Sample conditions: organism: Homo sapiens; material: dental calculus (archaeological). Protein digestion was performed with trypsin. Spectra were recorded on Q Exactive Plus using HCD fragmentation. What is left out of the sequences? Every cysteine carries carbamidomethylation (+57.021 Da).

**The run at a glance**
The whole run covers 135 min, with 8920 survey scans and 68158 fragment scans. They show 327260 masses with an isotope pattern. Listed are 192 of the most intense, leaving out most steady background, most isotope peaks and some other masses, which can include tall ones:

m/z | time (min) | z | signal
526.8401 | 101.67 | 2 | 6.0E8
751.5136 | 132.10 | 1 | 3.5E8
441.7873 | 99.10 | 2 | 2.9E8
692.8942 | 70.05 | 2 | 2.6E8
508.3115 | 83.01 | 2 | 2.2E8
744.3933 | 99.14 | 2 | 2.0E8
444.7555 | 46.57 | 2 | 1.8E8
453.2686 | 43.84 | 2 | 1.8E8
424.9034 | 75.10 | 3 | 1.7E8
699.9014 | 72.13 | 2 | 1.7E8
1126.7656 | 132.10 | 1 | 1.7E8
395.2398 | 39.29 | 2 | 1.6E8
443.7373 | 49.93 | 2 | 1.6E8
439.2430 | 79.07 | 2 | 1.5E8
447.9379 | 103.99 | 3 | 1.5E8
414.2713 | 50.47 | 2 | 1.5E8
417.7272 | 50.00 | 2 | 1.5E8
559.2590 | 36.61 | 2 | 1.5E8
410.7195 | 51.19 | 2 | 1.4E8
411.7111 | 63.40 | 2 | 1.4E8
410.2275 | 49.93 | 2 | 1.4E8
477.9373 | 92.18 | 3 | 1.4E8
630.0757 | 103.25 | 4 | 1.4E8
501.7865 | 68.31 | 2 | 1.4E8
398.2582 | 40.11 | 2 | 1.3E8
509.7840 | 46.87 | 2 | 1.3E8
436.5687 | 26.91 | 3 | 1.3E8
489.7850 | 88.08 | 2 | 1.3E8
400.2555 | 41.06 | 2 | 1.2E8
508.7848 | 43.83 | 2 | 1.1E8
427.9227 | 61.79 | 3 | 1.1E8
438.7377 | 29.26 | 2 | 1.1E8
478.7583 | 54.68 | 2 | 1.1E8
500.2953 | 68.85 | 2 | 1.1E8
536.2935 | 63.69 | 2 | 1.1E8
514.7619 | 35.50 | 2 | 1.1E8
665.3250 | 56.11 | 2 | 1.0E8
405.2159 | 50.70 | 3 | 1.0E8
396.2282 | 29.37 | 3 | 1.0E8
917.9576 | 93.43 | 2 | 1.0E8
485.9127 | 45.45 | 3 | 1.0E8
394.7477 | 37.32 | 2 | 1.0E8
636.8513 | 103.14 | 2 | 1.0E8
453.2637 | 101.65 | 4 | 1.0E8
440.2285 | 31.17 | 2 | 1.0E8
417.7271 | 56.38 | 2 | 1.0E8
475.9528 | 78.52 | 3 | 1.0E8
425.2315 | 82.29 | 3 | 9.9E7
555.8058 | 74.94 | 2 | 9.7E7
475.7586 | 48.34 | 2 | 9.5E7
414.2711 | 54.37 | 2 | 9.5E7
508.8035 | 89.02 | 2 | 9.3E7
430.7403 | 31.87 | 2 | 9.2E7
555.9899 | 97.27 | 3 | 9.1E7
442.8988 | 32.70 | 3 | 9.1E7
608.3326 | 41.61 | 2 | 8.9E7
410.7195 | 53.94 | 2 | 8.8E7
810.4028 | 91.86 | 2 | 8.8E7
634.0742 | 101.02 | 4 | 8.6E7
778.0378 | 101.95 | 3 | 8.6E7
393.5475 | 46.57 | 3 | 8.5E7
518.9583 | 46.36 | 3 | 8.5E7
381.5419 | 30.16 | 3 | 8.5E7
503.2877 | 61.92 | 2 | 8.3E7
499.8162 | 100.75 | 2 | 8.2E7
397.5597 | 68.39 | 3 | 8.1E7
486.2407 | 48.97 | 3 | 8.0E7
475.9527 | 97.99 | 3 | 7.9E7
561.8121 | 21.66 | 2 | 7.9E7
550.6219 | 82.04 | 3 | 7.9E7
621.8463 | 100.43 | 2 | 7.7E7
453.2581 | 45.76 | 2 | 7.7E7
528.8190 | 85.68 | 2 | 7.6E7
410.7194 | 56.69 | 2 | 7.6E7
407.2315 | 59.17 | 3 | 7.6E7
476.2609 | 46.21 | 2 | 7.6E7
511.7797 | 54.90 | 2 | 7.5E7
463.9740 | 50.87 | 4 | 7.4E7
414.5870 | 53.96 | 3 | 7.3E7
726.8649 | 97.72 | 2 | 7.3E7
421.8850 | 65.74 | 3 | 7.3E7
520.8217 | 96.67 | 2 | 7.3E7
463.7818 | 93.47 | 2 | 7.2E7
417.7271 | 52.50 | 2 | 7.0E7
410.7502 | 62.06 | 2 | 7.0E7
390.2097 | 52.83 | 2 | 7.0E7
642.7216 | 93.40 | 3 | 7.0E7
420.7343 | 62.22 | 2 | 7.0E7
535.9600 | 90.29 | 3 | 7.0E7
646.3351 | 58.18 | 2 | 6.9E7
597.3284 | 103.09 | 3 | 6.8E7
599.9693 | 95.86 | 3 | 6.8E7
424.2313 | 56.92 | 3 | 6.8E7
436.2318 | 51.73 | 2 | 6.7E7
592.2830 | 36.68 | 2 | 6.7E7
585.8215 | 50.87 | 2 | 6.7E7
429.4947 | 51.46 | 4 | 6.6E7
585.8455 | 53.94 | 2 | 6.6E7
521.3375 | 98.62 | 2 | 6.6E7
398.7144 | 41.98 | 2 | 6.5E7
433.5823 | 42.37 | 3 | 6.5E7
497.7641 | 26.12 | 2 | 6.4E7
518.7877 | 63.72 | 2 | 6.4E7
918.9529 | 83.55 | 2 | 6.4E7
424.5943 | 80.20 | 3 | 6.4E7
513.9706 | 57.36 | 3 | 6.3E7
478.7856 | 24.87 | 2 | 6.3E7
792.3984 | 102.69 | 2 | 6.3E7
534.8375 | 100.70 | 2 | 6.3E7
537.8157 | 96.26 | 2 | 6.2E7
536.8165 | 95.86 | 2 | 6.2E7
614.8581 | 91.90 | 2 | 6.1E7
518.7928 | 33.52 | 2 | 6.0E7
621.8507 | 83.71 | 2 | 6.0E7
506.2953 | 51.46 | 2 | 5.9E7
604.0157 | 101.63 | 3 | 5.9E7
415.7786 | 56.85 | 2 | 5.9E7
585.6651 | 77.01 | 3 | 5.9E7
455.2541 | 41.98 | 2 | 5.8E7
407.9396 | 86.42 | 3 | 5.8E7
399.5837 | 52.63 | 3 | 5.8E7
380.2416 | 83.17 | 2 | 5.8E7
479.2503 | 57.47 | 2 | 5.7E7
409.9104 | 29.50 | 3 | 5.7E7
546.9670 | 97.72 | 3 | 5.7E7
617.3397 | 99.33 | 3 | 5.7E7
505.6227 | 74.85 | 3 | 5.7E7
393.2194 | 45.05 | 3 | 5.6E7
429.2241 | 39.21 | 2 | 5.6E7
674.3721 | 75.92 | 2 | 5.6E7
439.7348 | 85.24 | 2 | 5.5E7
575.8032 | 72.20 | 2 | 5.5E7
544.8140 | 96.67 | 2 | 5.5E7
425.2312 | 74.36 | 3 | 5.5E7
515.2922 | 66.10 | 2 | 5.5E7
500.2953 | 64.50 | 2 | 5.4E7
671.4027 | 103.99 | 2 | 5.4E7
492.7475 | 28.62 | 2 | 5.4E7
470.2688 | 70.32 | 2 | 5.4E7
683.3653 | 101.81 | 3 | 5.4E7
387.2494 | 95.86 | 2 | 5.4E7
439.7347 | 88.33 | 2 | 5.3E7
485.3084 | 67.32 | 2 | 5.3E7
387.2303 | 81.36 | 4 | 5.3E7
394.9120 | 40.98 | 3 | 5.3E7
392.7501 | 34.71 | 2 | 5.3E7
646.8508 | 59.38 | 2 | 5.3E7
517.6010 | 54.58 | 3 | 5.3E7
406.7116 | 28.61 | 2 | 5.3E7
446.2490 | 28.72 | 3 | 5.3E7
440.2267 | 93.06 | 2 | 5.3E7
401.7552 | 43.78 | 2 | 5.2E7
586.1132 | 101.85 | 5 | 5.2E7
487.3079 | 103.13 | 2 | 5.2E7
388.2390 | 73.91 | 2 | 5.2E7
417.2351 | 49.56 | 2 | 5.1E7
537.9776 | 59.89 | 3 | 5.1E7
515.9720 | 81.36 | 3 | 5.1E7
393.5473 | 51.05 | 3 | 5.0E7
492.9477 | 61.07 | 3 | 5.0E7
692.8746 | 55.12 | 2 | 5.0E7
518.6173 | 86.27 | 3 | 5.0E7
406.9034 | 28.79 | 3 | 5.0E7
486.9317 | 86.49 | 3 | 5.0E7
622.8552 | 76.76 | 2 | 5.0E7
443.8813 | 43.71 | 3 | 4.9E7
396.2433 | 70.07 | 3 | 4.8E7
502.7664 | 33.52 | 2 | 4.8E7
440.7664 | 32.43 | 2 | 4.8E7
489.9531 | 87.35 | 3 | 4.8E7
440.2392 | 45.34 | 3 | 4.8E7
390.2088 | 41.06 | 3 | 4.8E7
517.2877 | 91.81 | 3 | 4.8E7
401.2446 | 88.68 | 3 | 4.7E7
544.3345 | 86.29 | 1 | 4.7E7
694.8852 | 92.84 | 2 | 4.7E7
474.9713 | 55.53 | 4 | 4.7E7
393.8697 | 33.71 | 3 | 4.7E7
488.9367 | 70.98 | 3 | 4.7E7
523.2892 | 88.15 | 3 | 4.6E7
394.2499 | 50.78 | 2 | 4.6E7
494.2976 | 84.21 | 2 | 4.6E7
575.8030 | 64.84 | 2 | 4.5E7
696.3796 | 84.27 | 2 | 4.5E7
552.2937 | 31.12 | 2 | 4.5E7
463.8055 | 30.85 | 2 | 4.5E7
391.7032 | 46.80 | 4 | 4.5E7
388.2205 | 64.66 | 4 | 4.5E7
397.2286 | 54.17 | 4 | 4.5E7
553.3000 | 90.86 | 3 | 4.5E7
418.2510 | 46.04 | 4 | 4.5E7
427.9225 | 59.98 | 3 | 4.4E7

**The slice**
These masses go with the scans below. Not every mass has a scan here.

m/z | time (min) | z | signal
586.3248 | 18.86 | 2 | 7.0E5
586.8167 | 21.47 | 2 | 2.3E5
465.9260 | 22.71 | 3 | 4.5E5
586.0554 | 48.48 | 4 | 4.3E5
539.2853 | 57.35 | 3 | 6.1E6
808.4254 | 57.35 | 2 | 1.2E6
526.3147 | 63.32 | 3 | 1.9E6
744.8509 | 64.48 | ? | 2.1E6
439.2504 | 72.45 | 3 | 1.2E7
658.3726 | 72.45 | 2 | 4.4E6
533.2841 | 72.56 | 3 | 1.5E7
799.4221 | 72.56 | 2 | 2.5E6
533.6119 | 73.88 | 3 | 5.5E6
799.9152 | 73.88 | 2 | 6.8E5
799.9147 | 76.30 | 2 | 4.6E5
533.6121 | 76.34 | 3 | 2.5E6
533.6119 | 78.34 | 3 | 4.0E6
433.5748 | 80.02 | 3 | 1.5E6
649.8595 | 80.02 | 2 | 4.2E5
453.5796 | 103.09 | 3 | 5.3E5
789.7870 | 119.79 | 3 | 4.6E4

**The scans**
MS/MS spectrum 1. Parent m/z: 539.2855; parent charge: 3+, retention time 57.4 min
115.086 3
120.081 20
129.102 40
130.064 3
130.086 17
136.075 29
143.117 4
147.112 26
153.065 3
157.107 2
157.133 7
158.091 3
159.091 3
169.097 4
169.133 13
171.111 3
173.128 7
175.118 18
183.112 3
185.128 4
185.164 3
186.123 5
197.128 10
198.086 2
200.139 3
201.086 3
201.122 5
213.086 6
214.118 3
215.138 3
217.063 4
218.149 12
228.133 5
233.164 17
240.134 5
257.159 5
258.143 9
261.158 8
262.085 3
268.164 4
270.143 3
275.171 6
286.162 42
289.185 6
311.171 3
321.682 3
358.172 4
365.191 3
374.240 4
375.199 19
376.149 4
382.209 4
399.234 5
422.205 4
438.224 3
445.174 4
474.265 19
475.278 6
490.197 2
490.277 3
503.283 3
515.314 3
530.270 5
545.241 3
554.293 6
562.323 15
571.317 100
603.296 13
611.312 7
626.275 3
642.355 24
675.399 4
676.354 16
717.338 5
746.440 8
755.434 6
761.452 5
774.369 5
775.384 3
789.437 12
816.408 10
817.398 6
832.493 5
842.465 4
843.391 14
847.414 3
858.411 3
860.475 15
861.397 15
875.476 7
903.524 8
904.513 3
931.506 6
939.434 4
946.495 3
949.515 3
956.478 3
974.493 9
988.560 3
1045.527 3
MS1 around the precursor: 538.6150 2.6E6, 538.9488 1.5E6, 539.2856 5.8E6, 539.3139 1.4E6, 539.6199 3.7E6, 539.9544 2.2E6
Ion assignments:
ion	m/z
y1	147.112
y2	275.171
y3	374.240
y4	475.278
y5	562.323
y6	675.399
y7	746.440
y8	875.476
y9	988.560
b2	262.085
b5	626.275
b8	939.434
y1-18	129.102
y1-17	130.086
y2-18	257.159
y2-17	258.143
b2-64	198.086
b3-64	311.171
Top hit: M[Oxidation]NLNHLEAISTVQK picked at isotope +2 [0.90]

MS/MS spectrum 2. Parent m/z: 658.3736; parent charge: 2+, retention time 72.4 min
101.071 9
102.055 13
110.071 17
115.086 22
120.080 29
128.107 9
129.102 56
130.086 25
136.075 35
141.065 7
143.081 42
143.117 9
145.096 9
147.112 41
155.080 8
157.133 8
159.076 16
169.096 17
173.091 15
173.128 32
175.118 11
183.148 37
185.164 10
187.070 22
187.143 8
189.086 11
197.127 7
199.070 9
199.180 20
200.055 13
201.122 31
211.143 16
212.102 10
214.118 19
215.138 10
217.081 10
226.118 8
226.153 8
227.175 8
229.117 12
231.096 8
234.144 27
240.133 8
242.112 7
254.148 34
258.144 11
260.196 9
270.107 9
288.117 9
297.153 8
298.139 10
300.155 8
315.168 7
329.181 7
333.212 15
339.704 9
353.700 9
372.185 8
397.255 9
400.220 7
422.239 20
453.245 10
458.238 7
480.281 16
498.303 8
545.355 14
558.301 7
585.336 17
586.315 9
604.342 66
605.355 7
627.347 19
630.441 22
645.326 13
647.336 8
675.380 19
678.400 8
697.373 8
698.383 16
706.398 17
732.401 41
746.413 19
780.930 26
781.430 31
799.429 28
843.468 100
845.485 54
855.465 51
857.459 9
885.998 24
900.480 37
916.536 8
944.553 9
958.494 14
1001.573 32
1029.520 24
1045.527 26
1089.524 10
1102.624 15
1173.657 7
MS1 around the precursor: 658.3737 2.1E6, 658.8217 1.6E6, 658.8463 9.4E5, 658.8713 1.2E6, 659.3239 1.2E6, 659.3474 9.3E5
Ion assignments:
ion	m/z
y1	147.112
y2	260.196
y3	397.255
y4	498.303
y5	585.336
y6	732.401
y7	845.485
y8	944.553
y9	1001.573
y10	1102.624
y11	1173.657
b2	143.081
b3	214.118
b4	315.168
b5	372.185
y1-18	129.102
y1-17	130.086
b4-18	297.153
b6-18	453.245
a2	115.086
internal-TGV-18	240.133
internal-TGV	258.144
internal-ATGV	329.181
immonium H	110.071
immonium F	120.080
Top hit: AAATGVLFSTHLK [0.99]

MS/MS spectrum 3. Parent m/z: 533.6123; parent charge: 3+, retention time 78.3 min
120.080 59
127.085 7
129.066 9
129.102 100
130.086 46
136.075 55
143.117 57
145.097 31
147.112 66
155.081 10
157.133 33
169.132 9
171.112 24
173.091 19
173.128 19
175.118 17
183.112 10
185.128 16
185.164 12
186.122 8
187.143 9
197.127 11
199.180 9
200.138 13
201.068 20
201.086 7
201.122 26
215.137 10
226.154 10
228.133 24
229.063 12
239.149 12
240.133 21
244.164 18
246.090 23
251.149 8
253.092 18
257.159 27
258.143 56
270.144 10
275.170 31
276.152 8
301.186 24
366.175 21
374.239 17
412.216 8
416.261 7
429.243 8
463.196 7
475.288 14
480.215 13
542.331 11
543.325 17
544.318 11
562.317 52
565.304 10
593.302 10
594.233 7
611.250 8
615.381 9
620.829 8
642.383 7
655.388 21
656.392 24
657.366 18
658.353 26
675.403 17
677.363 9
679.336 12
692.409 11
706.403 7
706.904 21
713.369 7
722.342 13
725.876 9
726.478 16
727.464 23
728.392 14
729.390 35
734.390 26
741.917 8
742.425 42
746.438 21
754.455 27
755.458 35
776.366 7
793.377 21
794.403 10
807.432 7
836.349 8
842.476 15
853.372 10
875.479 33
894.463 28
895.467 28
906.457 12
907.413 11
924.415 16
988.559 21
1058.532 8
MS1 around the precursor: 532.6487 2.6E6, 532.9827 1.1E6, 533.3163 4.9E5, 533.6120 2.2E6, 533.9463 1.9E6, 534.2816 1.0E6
Ion assignments:
ion	m/z
y1	147.112
y2	275.170
y3	374.239
y4	475.288
y5	562.317
y6	675.403
y7	746.438
y8	875.479
y9	988.559
y11^2	620.829
y12^2	677.363
y13^2	734.390
b2	246.090
b5	611.250
b7	853.372
b8	924.415
y1-18	129.102
y1-17	130.086
y2-18	257.159
y2-17	258.143
y8-18^2	429.243
y13-17^2	725.876
b2-17	229.063
b5-17	594.233
b7-17	836.349
internal-LN[Deamidated]H	366.175
internal-NLN[Deamidated]H	480.215
Top hit: MNLN[Deamidated]HLEAISTVQK [0.95]

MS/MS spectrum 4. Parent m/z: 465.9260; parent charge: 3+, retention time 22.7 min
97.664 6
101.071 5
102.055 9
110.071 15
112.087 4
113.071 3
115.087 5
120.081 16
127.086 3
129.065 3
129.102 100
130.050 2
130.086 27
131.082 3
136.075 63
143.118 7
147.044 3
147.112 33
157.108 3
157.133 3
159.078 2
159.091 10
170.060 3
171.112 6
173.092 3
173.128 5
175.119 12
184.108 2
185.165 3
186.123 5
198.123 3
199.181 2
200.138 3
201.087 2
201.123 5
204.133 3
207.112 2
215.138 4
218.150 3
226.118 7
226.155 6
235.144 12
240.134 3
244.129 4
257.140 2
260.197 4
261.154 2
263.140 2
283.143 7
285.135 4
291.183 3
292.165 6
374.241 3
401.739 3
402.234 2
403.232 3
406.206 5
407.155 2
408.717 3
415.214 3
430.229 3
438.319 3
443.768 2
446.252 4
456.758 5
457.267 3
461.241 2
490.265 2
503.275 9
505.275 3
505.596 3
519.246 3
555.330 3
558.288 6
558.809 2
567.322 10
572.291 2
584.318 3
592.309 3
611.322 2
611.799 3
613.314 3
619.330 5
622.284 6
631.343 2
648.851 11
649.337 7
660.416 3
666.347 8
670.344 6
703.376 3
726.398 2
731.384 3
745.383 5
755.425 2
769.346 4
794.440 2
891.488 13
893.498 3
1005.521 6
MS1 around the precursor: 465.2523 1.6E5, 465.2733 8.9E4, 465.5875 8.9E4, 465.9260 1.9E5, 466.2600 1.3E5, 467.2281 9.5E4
Ion assignments:
ion	m/z
y1	147.112
y2	260.197
y3	374.241
y4	503.275
y5	666.347
y6	794.440
y7	891.488
y7^2	446.252
y8	1005.521
y9^2	567.322
y10^2	648.851
b2	263.140
b4	505.275
b7	893.498
y1-18	129.102
y1-17	130.086
y9-17^2	558.809
b5-18	584.318
a2	235.144
internal-YKN	406.206
internal-YEN	407.155
internal-PKYENL	745.383
immonium E	102.055
immonium Y	136.075
Top hit: VYKNPKYENLK [0.99]

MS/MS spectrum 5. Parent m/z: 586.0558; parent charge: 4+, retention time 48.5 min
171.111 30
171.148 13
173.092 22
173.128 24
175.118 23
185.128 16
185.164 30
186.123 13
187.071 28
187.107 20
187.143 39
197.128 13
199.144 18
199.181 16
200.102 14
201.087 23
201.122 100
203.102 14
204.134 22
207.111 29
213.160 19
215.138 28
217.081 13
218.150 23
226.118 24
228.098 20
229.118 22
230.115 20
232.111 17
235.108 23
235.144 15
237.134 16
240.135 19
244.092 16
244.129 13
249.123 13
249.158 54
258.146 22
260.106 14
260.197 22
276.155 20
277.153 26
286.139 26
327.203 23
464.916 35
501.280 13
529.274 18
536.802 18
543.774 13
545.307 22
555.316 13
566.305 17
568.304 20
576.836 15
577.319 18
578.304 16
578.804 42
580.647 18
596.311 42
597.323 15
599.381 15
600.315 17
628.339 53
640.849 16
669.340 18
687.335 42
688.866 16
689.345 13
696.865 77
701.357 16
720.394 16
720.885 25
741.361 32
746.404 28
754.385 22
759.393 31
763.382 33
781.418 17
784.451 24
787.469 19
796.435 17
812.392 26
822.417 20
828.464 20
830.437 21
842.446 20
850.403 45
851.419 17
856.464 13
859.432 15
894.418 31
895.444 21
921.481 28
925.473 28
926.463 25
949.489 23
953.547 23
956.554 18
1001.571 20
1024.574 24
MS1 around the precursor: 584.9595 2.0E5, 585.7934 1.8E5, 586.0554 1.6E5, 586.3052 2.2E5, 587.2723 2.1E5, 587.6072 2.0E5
Ion assignments:
ion	m/z
y2	203.102
y5	545.307
y7	759.393
y8	856.464
y11^2	578.804
y12^2	628.339
y13^2	696.865
y13^3	464.916
y14^2	746.404
b5	529.274
b6	600.315
b7	687.335
b8	850.403
b9	949.489
b10^2	543.774
b7-18	669.340
a5	501.280
a9	921.481
internal-VSG-18	226.118
internal-AAS	230.115
internal-VSG	244.129
Top hit: RATEAASYVHVSGRPVDRSVPS [0.99]

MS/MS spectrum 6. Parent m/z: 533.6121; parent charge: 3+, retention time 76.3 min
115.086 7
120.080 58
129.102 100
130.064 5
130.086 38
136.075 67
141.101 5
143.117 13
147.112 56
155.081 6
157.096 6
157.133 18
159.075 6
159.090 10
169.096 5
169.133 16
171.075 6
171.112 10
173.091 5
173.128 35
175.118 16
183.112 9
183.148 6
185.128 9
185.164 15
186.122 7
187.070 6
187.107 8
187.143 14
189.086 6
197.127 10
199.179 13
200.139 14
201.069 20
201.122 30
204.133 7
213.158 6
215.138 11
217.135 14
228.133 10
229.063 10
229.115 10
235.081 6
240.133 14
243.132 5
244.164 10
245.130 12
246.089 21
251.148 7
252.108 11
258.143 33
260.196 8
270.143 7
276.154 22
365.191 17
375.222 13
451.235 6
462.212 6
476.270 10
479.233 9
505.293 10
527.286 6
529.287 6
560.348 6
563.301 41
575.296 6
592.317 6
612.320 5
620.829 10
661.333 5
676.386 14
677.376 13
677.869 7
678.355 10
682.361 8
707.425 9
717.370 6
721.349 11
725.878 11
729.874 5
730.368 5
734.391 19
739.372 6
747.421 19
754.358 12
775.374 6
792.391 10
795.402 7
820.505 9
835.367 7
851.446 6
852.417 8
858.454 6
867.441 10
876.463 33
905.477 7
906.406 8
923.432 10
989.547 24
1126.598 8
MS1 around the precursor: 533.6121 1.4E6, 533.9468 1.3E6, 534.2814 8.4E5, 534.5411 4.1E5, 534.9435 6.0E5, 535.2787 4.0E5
Same precursor as scan 3, but 2 min earlier. A modification may sit on another residue here, which would move the fragments between the two sites. Shared peaks include scan 3's b2, y1, y11^2, y12^2 and y13^2.
Ion assignments:
ion	m/z
y1	147.112
y2	276.154
y3	375.222
y4	476.270
y5	563.301
y6	676.386
y7	747.421
y8	876.463
y9	989.547
y10	1126.598
y11^2	620.829
y12^2	677.376
y13^2	734.391
b2	246.089
b8	923.432
y1-18	129.102
y1-17	130.086
y2-18	258.143
y8-18	858.454
y11-17^2	612.320
y13-17^2	725.878
b2-17	229.063
b7-17	835.367
b8-17	906.406
internal-LNH	365.191
internal-NLNH	479.233
Top hit: MNLNHLEAISTVQ[Deamidated]K [0.99]

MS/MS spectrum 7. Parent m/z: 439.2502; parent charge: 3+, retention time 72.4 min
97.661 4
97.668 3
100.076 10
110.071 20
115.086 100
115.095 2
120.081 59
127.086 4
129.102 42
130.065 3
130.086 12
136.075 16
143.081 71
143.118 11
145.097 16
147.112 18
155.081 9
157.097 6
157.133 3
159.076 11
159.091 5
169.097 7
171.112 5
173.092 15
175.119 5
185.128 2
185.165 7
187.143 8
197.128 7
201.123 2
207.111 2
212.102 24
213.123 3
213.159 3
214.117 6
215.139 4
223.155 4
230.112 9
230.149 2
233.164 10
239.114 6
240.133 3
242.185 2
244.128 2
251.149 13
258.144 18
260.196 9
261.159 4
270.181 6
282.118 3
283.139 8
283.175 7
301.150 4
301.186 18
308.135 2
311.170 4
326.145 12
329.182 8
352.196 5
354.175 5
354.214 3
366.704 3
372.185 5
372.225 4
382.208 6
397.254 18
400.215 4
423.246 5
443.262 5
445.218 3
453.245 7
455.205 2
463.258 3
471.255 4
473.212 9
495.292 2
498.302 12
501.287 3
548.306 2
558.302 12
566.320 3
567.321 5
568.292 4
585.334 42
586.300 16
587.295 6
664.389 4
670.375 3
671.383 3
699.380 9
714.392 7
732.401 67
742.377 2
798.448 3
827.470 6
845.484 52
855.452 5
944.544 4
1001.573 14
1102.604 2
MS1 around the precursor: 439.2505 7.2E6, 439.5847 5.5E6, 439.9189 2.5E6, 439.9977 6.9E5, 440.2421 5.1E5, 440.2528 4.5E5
Same neutral mass as scan 2, in a different charge state and at about the same time. Recurring here: that scan's y1, y2, y3, y4, y5, y6, y7 and y9.
Ion assignments:
ion	m/z
y1	147.112
y2	260.196
y3	397.254
y4	498.302
y5	585.334
y6	732.401
y6^2	366.704
y7	845.484
y7^2	423.246
y9	1001.573
y9^2	501.287
b2	143.081
b3	214.117
b5	372.185
b6	471.255
y1-18	129.102
y1-17	130.086
y2-18	242.185
y5-18	567.321
y6-18	714.392
y7-18	827.470
b5-18	354.175
b6-18	453.245
a2	115.086
a6	443.262
internal-AT-28	145.097
internal-AT-18	155.081
internal-GV	157.097
internal-TG	159.076
internal-AT	173.092
internal-VL-28	185.165
internal-ATG-18	212.102
internal-VL	213.159
internal-HL-28	223.155
internal-ATG	230.112
internal-LF-28	233.164
internal-TH	239.114
internal-TGV-18	240.133
internal-AAT	244.128
internal-HL	251.149
internal-TGV	258.144
internal-LF	261.159
internal-GVL	270.181
internal-AATG	301.150
internal-STH-18	308.135
internal-STH	326.145
internal-ATGV	329.182
internal-THL	352.196
internal-FSTH	473.212
immonium H	110.071
immonium F	120.081
Top hit: AAATGVLFSTHLK [0.99]

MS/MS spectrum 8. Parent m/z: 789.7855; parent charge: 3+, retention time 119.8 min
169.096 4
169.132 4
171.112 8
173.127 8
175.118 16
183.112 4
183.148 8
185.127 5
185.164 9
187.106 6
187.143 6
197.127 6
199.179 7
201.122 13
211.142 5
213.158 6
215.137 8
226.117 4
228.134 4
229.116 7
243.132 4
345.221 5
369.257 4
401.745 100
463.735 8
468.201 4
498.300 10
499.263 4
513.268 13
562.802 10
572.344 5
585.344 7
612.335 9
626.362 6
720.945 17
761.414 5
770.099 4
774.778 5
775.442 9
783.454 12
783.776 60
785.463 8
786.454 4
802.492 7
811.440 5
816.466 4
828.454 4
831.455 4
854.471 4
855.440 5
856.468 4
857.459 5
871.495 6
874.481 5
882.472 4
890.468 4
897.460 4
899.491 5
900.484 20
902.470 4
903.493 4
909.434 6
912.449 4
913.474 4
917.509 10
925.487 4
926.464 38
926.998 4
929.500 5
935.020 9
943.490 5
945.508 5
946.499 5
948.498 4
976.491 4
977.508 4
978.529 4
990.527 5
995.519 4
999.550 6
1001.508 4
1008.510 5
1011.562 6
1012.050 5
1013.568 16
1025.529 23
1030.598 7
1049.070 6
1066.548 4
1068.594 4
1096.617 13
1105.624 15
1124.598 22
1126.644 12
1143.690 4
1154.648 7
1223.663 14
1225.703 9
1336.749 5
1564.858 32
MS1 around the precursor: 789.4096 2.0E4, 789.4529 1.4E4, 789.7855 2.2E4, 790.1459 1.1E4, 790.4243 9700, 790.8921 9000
Ion assignments:
ion	m/z
y1	175.118
y3	345.221
y7	802.492
y7^2	401.745
y8	917.509
y9	1030.598
y10^2	572.344
y13^2	720.945
y17^2	935.020
y18^2	999.550
y19^2	1049.070
y20^2	1105.624
b3	369.257
b4	498.300
b5	626.362
b7	811.440
b8	926.464
b8^2	463.735
b9	1025.529
b9^2	513.268
b10	1124.598
b10^2	562.802
b11	1223.663
b11^2	612.335
b12	1336.749
b14	1564.858
b18^2	1011.562
b20^2	1096.617
y5-17	585.344
y7-17	785.463
y8-18	899.491
y8-17	900.484
y9-17	1013.568
y10-17	1126.644
b8-17	909.434
b9-17	1008.510
b16-17^2	874.481
p-18^3	783.454
p-17^3	783.776
internal-LG	171.112
internal-SI-28	173.127
internal-SI-18	183.112
internal-LV-28	185.164
internal-IT-28	187.143
internal-IT-18	197.127
internal-SI	201.122
internal-LV	213.158
internal-IT	215.137
internal-VE	229.116
Top hit: RLVEQGQDVVVLLDSITRLGR picked at isotope +1 [0.99]

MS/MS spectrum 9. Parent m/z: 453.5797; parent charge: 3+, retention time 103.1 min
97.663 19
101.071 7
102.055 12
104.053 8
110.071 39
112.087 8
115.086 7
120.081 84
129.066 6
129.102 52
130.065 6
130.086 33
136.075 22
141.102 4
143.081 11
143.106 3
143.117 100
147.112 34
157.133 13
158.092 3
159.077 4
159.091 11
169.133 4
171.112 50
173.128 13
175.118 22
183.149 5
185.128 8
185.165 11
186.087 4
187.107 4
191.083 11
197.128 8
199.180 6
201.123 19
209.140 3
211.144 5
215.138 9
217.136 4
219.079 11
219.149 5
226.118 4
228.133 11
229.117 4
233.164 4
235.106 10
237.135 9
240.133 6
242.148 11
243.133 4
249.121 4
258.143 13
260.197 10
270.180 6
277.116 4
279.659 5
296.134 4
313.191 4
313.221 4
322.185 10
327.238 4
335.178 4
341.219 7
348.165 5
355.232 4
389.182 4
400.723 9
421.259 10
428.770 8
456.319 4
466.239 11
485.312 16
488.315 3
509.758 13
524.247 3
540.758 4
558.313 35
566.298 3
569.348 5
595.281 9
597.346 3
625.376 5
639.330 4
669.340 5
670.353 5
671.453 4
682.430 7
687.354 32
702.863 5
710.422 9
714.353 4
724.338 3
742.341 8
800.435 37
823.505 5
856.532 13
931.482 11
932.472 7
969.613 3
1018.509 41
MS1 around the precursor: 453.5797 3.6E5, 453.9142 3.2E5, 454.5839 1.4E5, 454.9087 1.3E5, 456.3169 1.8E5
Ion assignments:
ion	m/z
y1	175.118
y2	322.185
y3	421.259
y4	558.313
y4^2	279.659
y5	687.354
y6	800.435
y6^2	400.723
y7	931.482
y7^2	466.239
y8	1018.509
y8^2	509.758
y9^2	566.298
b2	171.112
b3	228.133
b4	341.219
y1-17	158.092
y5-18	669.340
y5-18^2	335.178
a2	143.117
a4	313.221
internal-AG-28	101.071
internal-AG	129.066
internal-IS-28	173.128
internal-SM-28	191.083
internal-IS	201.123
internal-HV-28	209.140
internal-LE-28	215.138
internal-SM	219.079
internal-HV	237.135
internal-GIS-18	240.133
internal-AGI	242.148
internal-LE	243.133
internal-GIS	258.143
internal-GISM	389.182
immonium E	102.055
immonium M	104.053
immonium H	110.071
immonium R-17	112.087
immonium F	120.081
Top hit: VAGISMLEHVFR [0.99]

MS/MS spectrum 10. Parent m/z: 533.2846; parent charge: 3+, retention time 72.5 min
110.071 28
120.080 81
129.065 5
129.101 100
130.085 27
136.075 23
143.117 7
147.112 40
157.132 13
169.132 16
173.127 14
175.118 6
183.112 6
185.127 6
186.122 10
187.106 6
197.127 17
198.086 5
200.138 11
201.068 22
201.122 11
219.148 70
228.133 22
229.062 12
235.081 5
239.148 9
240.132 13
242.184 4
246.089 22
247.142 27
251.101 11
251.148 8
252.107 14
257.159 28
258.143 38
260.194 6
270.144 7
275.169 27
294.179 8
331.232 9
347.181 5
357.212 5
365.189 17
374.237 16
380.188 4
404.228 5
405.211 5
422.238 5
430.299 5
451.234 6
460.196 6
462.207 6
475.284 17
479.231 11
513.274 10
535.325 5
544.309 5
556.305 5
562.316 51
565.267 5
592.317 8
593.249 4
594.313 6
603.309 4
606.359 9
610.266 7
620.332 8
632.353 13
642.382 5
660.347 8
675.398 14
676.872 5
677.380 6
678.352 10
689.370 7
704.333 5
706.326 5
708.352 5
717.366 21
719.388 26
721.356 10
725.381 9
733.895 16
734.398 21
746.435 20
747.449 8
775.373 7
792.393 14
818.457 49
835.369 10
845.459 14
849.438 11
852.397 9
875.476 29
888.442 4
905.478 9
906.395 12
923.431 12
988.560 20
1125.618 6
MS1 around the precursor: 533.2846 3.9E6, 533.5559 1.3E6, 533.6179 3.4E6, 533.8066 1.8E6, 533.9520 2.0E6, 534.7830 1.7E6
Compared with scan 6, this peptide measures about 0.98 Da lighter. Shared peaks include scan 6's b2, b8 and y1. Moved by the same mass: that scan's y2 to 275.169, y3 to 374.237, y4 to 475.284, y5 to 562.316, y6 to 675.398.
Ion assignments:
ion	m/z
y1	147.112
y2	275.169
y3	374.237
y4	475.284
y5	562.316
y6	675.398
y7	746.435
y8	875.476
y9	988.560
y10	1125.618
y11^2	620.332
y12^2	676.872
y13^2	733.895
b2	246.089
b5	610.266
b7	852.397
b8	923.431
y1-18	129.101
y1-17	130.085
y2-18	257.159
y2-17	258.143
y3-17	357.212
y5-18	544.309
y13-17^2	725.381
b2-17	229.062
b5-17	593.249
b6-17	706.326
b7-17	835.369
internal-LNH	365.189
internal-HLE	380.188
internal-NLNH	479.231
immonium H	110.071
y12^2 13C	677.380
y13^2 13C	734.398
Top hit: MNLNHLEAISTVQK [0.99]

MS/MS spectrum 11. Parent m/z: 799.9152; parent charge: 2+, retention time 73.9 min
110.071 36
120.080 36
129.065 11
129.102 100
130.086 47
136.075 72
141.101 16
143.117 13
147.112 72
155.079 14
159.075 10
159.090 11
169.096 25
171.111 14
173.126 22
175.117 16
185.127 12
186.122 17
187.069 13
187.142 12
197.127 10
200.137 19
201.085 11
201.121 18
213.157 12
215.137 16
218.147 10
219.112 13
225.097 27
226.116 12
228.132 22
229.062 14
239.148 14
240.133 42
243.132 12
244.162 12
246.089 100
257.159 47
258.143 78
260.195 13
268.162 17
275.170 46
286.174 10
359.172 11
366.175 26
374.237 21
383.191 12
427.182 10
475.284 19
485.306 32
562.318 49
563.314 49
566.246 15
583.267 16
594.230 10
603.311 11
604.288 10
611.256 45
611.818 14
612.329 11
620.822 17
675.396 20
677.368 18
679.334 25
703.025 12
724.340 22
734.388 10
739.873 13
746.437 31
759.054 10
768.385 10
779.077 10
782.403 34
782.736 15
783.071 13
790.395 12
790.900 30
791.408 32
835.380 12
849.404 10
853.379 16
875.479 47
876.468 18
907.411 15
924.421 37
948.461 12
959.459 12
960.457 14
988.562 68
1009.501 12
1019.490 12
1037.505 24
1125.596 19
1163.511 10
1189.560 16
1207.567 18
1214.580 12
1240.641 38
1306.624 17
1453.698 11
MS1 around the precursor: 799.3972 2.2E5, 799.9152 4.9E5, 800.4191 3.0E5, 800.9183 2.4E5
The same neutral mass as scan 3, at another charge, but 4 min earlier. The peaks in common include that scan's y5, y6, y7, y8, y9, y11^2, y12^2 and y13^2.
Ion assignments:
ion	m/z
y1	147.112
y2	275.170
y3	374.237
y4	475.284
y5	562.318
y6	675.396
y7	746.437
y8	875.479
y9	988.562
y10^2	563.314
y11	1240.641
y11^2	620.822
y12^2	677.368
y13^2	734.388
b2	246.089
b3	359.172
b5	611.256
b6	724.340
b7	853.379
b8	924.421
b9	1037.505
y1-18	129.102
y1-17	130.086
y2-18	257.159
y2-17	258.143
y11-18^2	611.818
b2-17	229.062
b5-17	594.230
b9-18	1019.490
b11-18	1207.567
b11-18^2	604.288
a9	1009.501
p-18^2	790.900
internal-IS-28	173.126
internal-AI	185.127
internal-NL-28	200.137
internal-EA	201.085
internal-IS	201.121
internal-LE-28	215.137
internal-NL	228.132
internal-LE	243.132
internal-LN[Deamidated]H	366.175
immonium H	110.071
p-18^2 13C	791.408
Top hit: MNLN[Deamidated]HLEAISTVQK [0.99]

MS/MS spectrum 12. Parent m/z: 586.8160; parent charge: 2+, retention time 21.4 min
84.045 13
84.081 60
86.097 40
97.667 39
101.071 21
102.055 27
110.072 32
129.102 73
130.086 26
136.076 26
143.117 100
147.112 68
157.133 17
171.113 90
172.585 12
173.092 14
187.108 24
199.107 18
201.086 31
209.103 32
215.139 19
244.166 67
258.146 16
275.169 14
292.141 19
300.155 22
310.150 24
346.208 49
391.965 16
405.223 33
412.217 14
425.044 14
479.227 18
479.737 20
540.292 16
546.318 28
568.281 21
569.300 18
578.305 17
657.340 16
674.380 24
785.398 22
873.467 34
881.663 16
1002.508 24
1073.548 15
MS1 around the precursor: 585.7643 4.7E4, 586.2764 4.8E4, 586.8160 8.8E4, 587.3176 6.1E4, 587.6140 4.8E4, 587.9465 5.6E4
Ion assignments:
ion	m/z
y1	147.112
y2	275.169
y3	346.208
y5	546.318
y6	674.380
y8	873.467
y9	1002.508
y10	1073.548
b2	171.113
b3	300.155
y1-18	129.102
y1-17	130.086
y2-17	258.146
y6-17	657.340
y7-17	785.398
a2	143.117
p-17^2	578.305
internal-AQ[Deamidated]-28	173.092
internal-AQ[Deamidated]	201.086
immonium Q-17	84.045
immonium K-17	84.081
immonium L/I	86.097
immonium Q	101.071
Top hit: VAQ[Deamidated]AQQSLAQK [0.99]

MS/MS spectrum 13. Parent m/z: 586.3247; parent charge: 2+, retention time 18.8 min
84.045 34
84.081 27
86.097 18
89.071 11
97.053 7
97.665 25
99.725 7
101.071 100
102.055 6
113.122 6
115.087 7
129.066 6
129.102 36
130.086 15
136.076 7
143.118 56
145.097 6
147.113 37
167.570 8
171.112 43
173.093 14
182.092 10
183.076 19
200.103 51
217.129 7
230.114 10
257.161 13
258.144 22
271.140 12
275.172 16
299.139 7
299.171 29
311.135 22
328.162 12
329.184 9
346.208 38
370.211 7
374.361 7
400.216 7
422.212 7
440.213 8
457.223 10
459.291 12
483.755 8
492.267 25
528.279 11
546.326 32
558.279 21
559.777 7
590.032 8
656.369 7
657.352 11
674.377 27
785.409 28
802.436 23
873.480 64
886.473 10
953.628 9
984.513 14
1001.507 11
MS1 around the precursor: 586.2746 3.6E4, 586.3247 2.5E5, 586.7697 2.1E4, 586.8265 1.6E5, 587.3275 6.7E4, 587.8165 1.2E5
Compared with scan 12, the neutral mass is about 0.98 Da lighter. Shared peaks include that scan's b2, y1, y2, y3, y5, y6 and y8. Shifted by that mass: that scan's b3 to 299.171.
Ion assignments:
ion	m/z
y1	147.113
y2	275.172
y3	346.208
y4	459.291
y5	546.326
y6	674.377
y7	802.436
y8	873.480
b2	171.112
b3	299.171
b4	370.211
y1-18	129.102
y1-17	130.086
y2-18	257.161
y2-17	258.144
y3-17	329.184
y6-18	656.369
y6-17	657.352
y7-17	785.409
y9-17	984.513
y9-18^2	492.267
y10-17^2	528.279
a2	143.118
internal-AQ	200.103
internal-AQA	271.140
internal-QAQ	328.162
internal-QSLA	400.216
immonium Q-17	84.045
immonium K-17	84.081
immonium L/I	86.097
immonium Q	101.071
Top hit: VAQAQQSLAQK [0.99]

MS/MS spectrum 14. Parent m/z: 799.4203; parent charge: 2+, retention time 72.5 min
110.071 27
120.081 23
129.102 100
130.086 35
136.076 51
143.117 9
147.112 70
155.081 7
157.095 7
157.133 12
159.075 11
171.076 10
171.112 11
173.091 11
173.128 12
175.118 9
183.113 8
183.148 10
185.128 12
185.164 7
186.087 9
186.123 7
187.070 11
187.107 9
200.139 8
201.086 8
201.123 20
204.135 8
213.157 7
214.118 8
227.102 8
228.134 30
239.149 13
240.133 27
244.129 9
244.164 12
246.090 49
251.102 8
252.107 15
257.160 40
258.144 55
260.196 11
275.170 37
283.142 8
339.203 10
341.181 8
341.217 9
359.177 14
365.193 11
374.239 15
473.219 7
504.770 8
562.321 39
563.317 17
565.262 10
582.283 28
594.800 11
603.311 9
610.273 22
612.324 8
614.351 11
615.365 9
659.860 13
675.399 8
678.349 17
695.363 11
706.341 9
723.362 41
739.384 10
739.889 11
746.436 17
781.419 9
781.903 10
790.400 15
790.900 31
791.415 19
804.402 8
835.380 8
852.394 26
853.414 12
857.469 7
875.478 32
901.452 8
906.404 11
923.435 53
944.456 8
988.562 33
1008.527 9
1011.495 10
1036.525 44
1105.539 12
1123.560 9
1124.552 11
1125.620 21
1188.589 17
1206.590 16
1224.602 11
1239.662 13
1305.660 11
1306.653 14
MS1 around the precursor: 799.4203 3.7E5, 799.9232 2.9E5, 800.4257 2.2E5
Same neutral mass as scan 10, in a different charge state and at about the same time. The peaks in common include scan 10's y2, y3, y5, y6, y7, y8, y9 and y10.
Ion assignments:
ion	m/z
y1	147.112
y2	275.170
y3	374.239
y5	562.321
y6	675.399
y7	746.436
y8	875.478
y9	988.562
y10	1125.620
y10^2	563.317
y11	1239.662
b2	246.090
b3	359.177
b4	473.219
b5	610.273
b6	723.362
b7	852.394
b8	923.435
b9	1036.525
b10	1123.560
b11	1224.602
y1-18	129.102
y1-17	130.086
y2-18	257.160
y2-17	258.144
y8-18	857.469
b6-17	706.341
b7-17	835.380
b8-17	906.404
b10-18	1105.539
b11-18	1206.590
b12-18	1305.660
b12-17	1306.653
a5	582.283
a6	695.363
a9	1008.527
p-17^2	790.900
internal-AI-28	157.133
internal-EA-28	173.091
internal-IS-28	173.128
internal-IS-18	183.113
internal-AI	185.128
internal-NL-28	200.139
internal-EA	201.086
internal-IS	201.123
internal-NL	228.134
internal-NH	252.107
internal-LNH	365.193
immonium H	110.071
Top hit: MNLNHLEAISTVQK [0.99]

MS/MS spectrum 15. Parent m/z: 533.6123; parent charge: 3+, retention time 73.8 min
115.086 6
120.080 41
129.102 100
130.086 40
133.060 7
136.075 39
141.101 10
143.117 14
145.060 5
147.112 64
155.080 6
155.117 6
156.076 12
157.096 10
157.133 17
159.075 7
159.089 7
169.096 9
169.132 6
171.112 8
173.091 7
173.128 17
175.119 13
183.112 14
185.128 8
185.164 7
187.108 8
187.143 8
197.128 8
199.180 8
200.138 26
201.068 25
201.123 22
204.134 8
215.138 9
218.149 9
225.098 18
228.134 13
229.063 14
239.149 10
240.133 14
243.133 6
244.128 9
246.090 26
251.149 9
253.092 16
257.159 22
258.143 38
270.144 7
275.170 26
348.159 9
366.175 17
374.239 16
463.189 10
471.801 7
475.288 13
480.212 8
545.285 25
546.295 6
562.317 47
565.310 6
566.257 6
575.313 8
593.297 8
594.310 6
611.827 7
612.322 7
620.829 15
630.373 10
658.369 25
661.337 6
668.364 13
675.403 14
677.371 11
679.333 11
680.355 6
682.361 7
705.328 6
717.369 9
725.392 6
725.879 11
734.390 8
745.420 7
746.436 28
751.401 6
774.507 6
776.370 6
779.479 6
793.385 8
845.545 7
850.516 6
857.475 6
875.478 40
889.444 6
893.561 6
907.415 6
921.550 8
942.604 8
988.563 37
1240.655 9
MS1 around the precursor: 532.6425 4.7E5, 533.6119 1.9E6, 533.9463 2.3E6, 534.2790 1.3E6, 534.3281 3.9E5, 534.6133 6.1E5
The same precursor as scan 3, but 4 min earlier. Recurring here: that scan's y5, y6, y7, y8, y9, y11^2, y12^2 and y13^2.
Ion assignments:
ion	m/z
y1	147.112
y2	275.170
y3	374.239
y4	475.288
y5	562.317
y6	675.403
y7	746.436
y8	875.478
y9	988.563
y11	1240.655
y11^2	620.829
y12^2	677.371
y13^2	734.390
b2	246.090
y1-18	129.102
y1-17	130.086
y2-18	257.159
y2-17	258.143
y5-17	545.285
y6-17	658.369
y8-18	857.475
y11-18^2	611.827
y12-18^2	668.364
y13-18^2	725.392
y13-17^2	725.879
b2-17	229.063
internal-LN[Deamidated]H	366.175
Top hit: MNLN[Deamidated]HLEAISTVQK [0.95]

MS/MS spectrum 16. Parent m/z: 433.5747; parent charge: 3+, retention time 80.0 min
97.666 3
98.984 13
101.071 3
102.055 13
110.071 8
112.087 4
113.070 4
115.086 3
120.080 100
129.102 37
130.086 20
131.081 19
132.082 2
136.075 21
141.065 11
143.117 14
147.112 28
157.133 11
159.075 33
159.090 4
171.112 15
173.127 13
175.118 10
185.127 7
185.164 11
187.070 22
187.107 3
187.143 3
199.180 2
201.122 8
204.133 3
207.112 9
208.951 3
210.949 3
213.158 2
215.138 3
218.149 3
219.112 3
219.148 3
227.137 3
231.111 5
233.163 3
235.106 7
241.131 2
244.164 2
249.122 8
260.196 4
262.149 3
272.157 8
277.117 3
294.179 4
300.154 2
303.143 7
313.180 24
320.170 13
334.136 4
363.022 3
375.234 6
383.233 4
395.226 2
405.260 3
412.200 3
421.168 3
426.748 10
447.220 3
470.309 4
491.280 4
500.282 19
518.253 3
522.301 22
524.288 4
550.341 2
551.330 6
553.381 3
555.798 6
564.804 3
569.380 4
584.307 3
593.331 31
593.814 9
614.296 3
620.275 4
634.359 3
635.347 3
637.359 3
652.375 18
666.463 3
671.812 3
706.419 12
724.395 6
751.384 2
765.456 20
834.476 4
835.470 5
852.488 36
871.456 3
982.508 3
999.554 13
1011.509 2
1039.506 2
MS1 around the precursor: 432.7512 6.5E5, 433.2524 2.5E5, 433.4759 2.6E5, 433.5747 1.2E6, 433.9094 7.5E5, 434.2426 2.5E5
Ion assignments:
ion	m/z
y1	147.112
y2	294.179
y3	395.226
y4	551.330
y5	652.375
y6	765.456
y6^2	383.233
y7	852.488
y7^2	426.748
y8	999.554
y8^2	500.282
y9^2	564.804
b2	171.112
b3	300.154
b4	447.220
y1-18	129.102
y1-17	130.086
y5-18	634.359
y5-17	635.347
y7-18	834.476
y7-17	835.470
y8-18^2	491.280
y9-18^2	555.798
y10-18^2	584.307
a2	143.117
a3	272.157
internal-GEF	334.136
internal-GEFS	421.168
immonium E	102.055
immonium R-17	112.087
immonium F	120.080
Top hit: LGEFSLTRTFK [0.99]

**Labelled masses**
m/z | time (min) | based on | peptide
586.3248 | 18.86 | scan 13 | VAQAQQSLAQK
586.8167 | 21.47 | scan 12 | VAQ[Deamidated]AQQSLAQK
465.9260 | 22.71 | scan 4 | VYKNPKYENLK
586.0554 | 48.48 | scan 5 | RATEAASYVHVSGRPVDRSVPS
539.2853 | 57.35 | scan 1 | M[Oxidation]NLNHLEAISTVQK picked at isotope +2
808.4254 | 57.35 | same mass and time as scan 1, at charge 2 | M[Oxidation]NLNHLEAISTVQK picked at isotope +2
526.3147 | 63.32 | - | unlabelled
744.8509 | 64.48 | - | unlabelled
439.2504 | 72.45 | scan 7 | AAATGVLFSTHLK
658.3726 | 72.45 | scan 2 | AAATGVLFSTHLK
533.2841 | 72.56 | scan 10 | MNLNHLEAISTVQK
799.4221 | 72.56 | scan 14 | MNLNHLEAISTVQK
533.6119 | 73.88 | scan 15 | MNLN[Deamidated]HLEAISTVQK
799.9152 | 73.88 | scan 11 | MNLN[Deamidated]HLEAISTVQK
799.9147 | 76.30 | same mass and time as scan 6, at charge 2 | MNLNHLEAISTVQ[Deamidated]K
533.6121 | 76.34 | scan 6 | MNLNHLEAISTVQ[Deamidated]K
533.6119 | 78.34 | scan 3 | MNLN[Deamidated]HLEAISTVQK
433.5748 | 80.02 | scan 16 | LGEFSLTRTFK
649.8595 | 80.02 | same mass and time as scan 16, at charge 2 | LGEFSLTRTFK
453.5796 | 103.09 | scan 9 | VAGISMLEHVFR
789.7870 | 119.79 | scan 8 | RLVEQGQDVVVLLDSITRLGR picked at isotope +1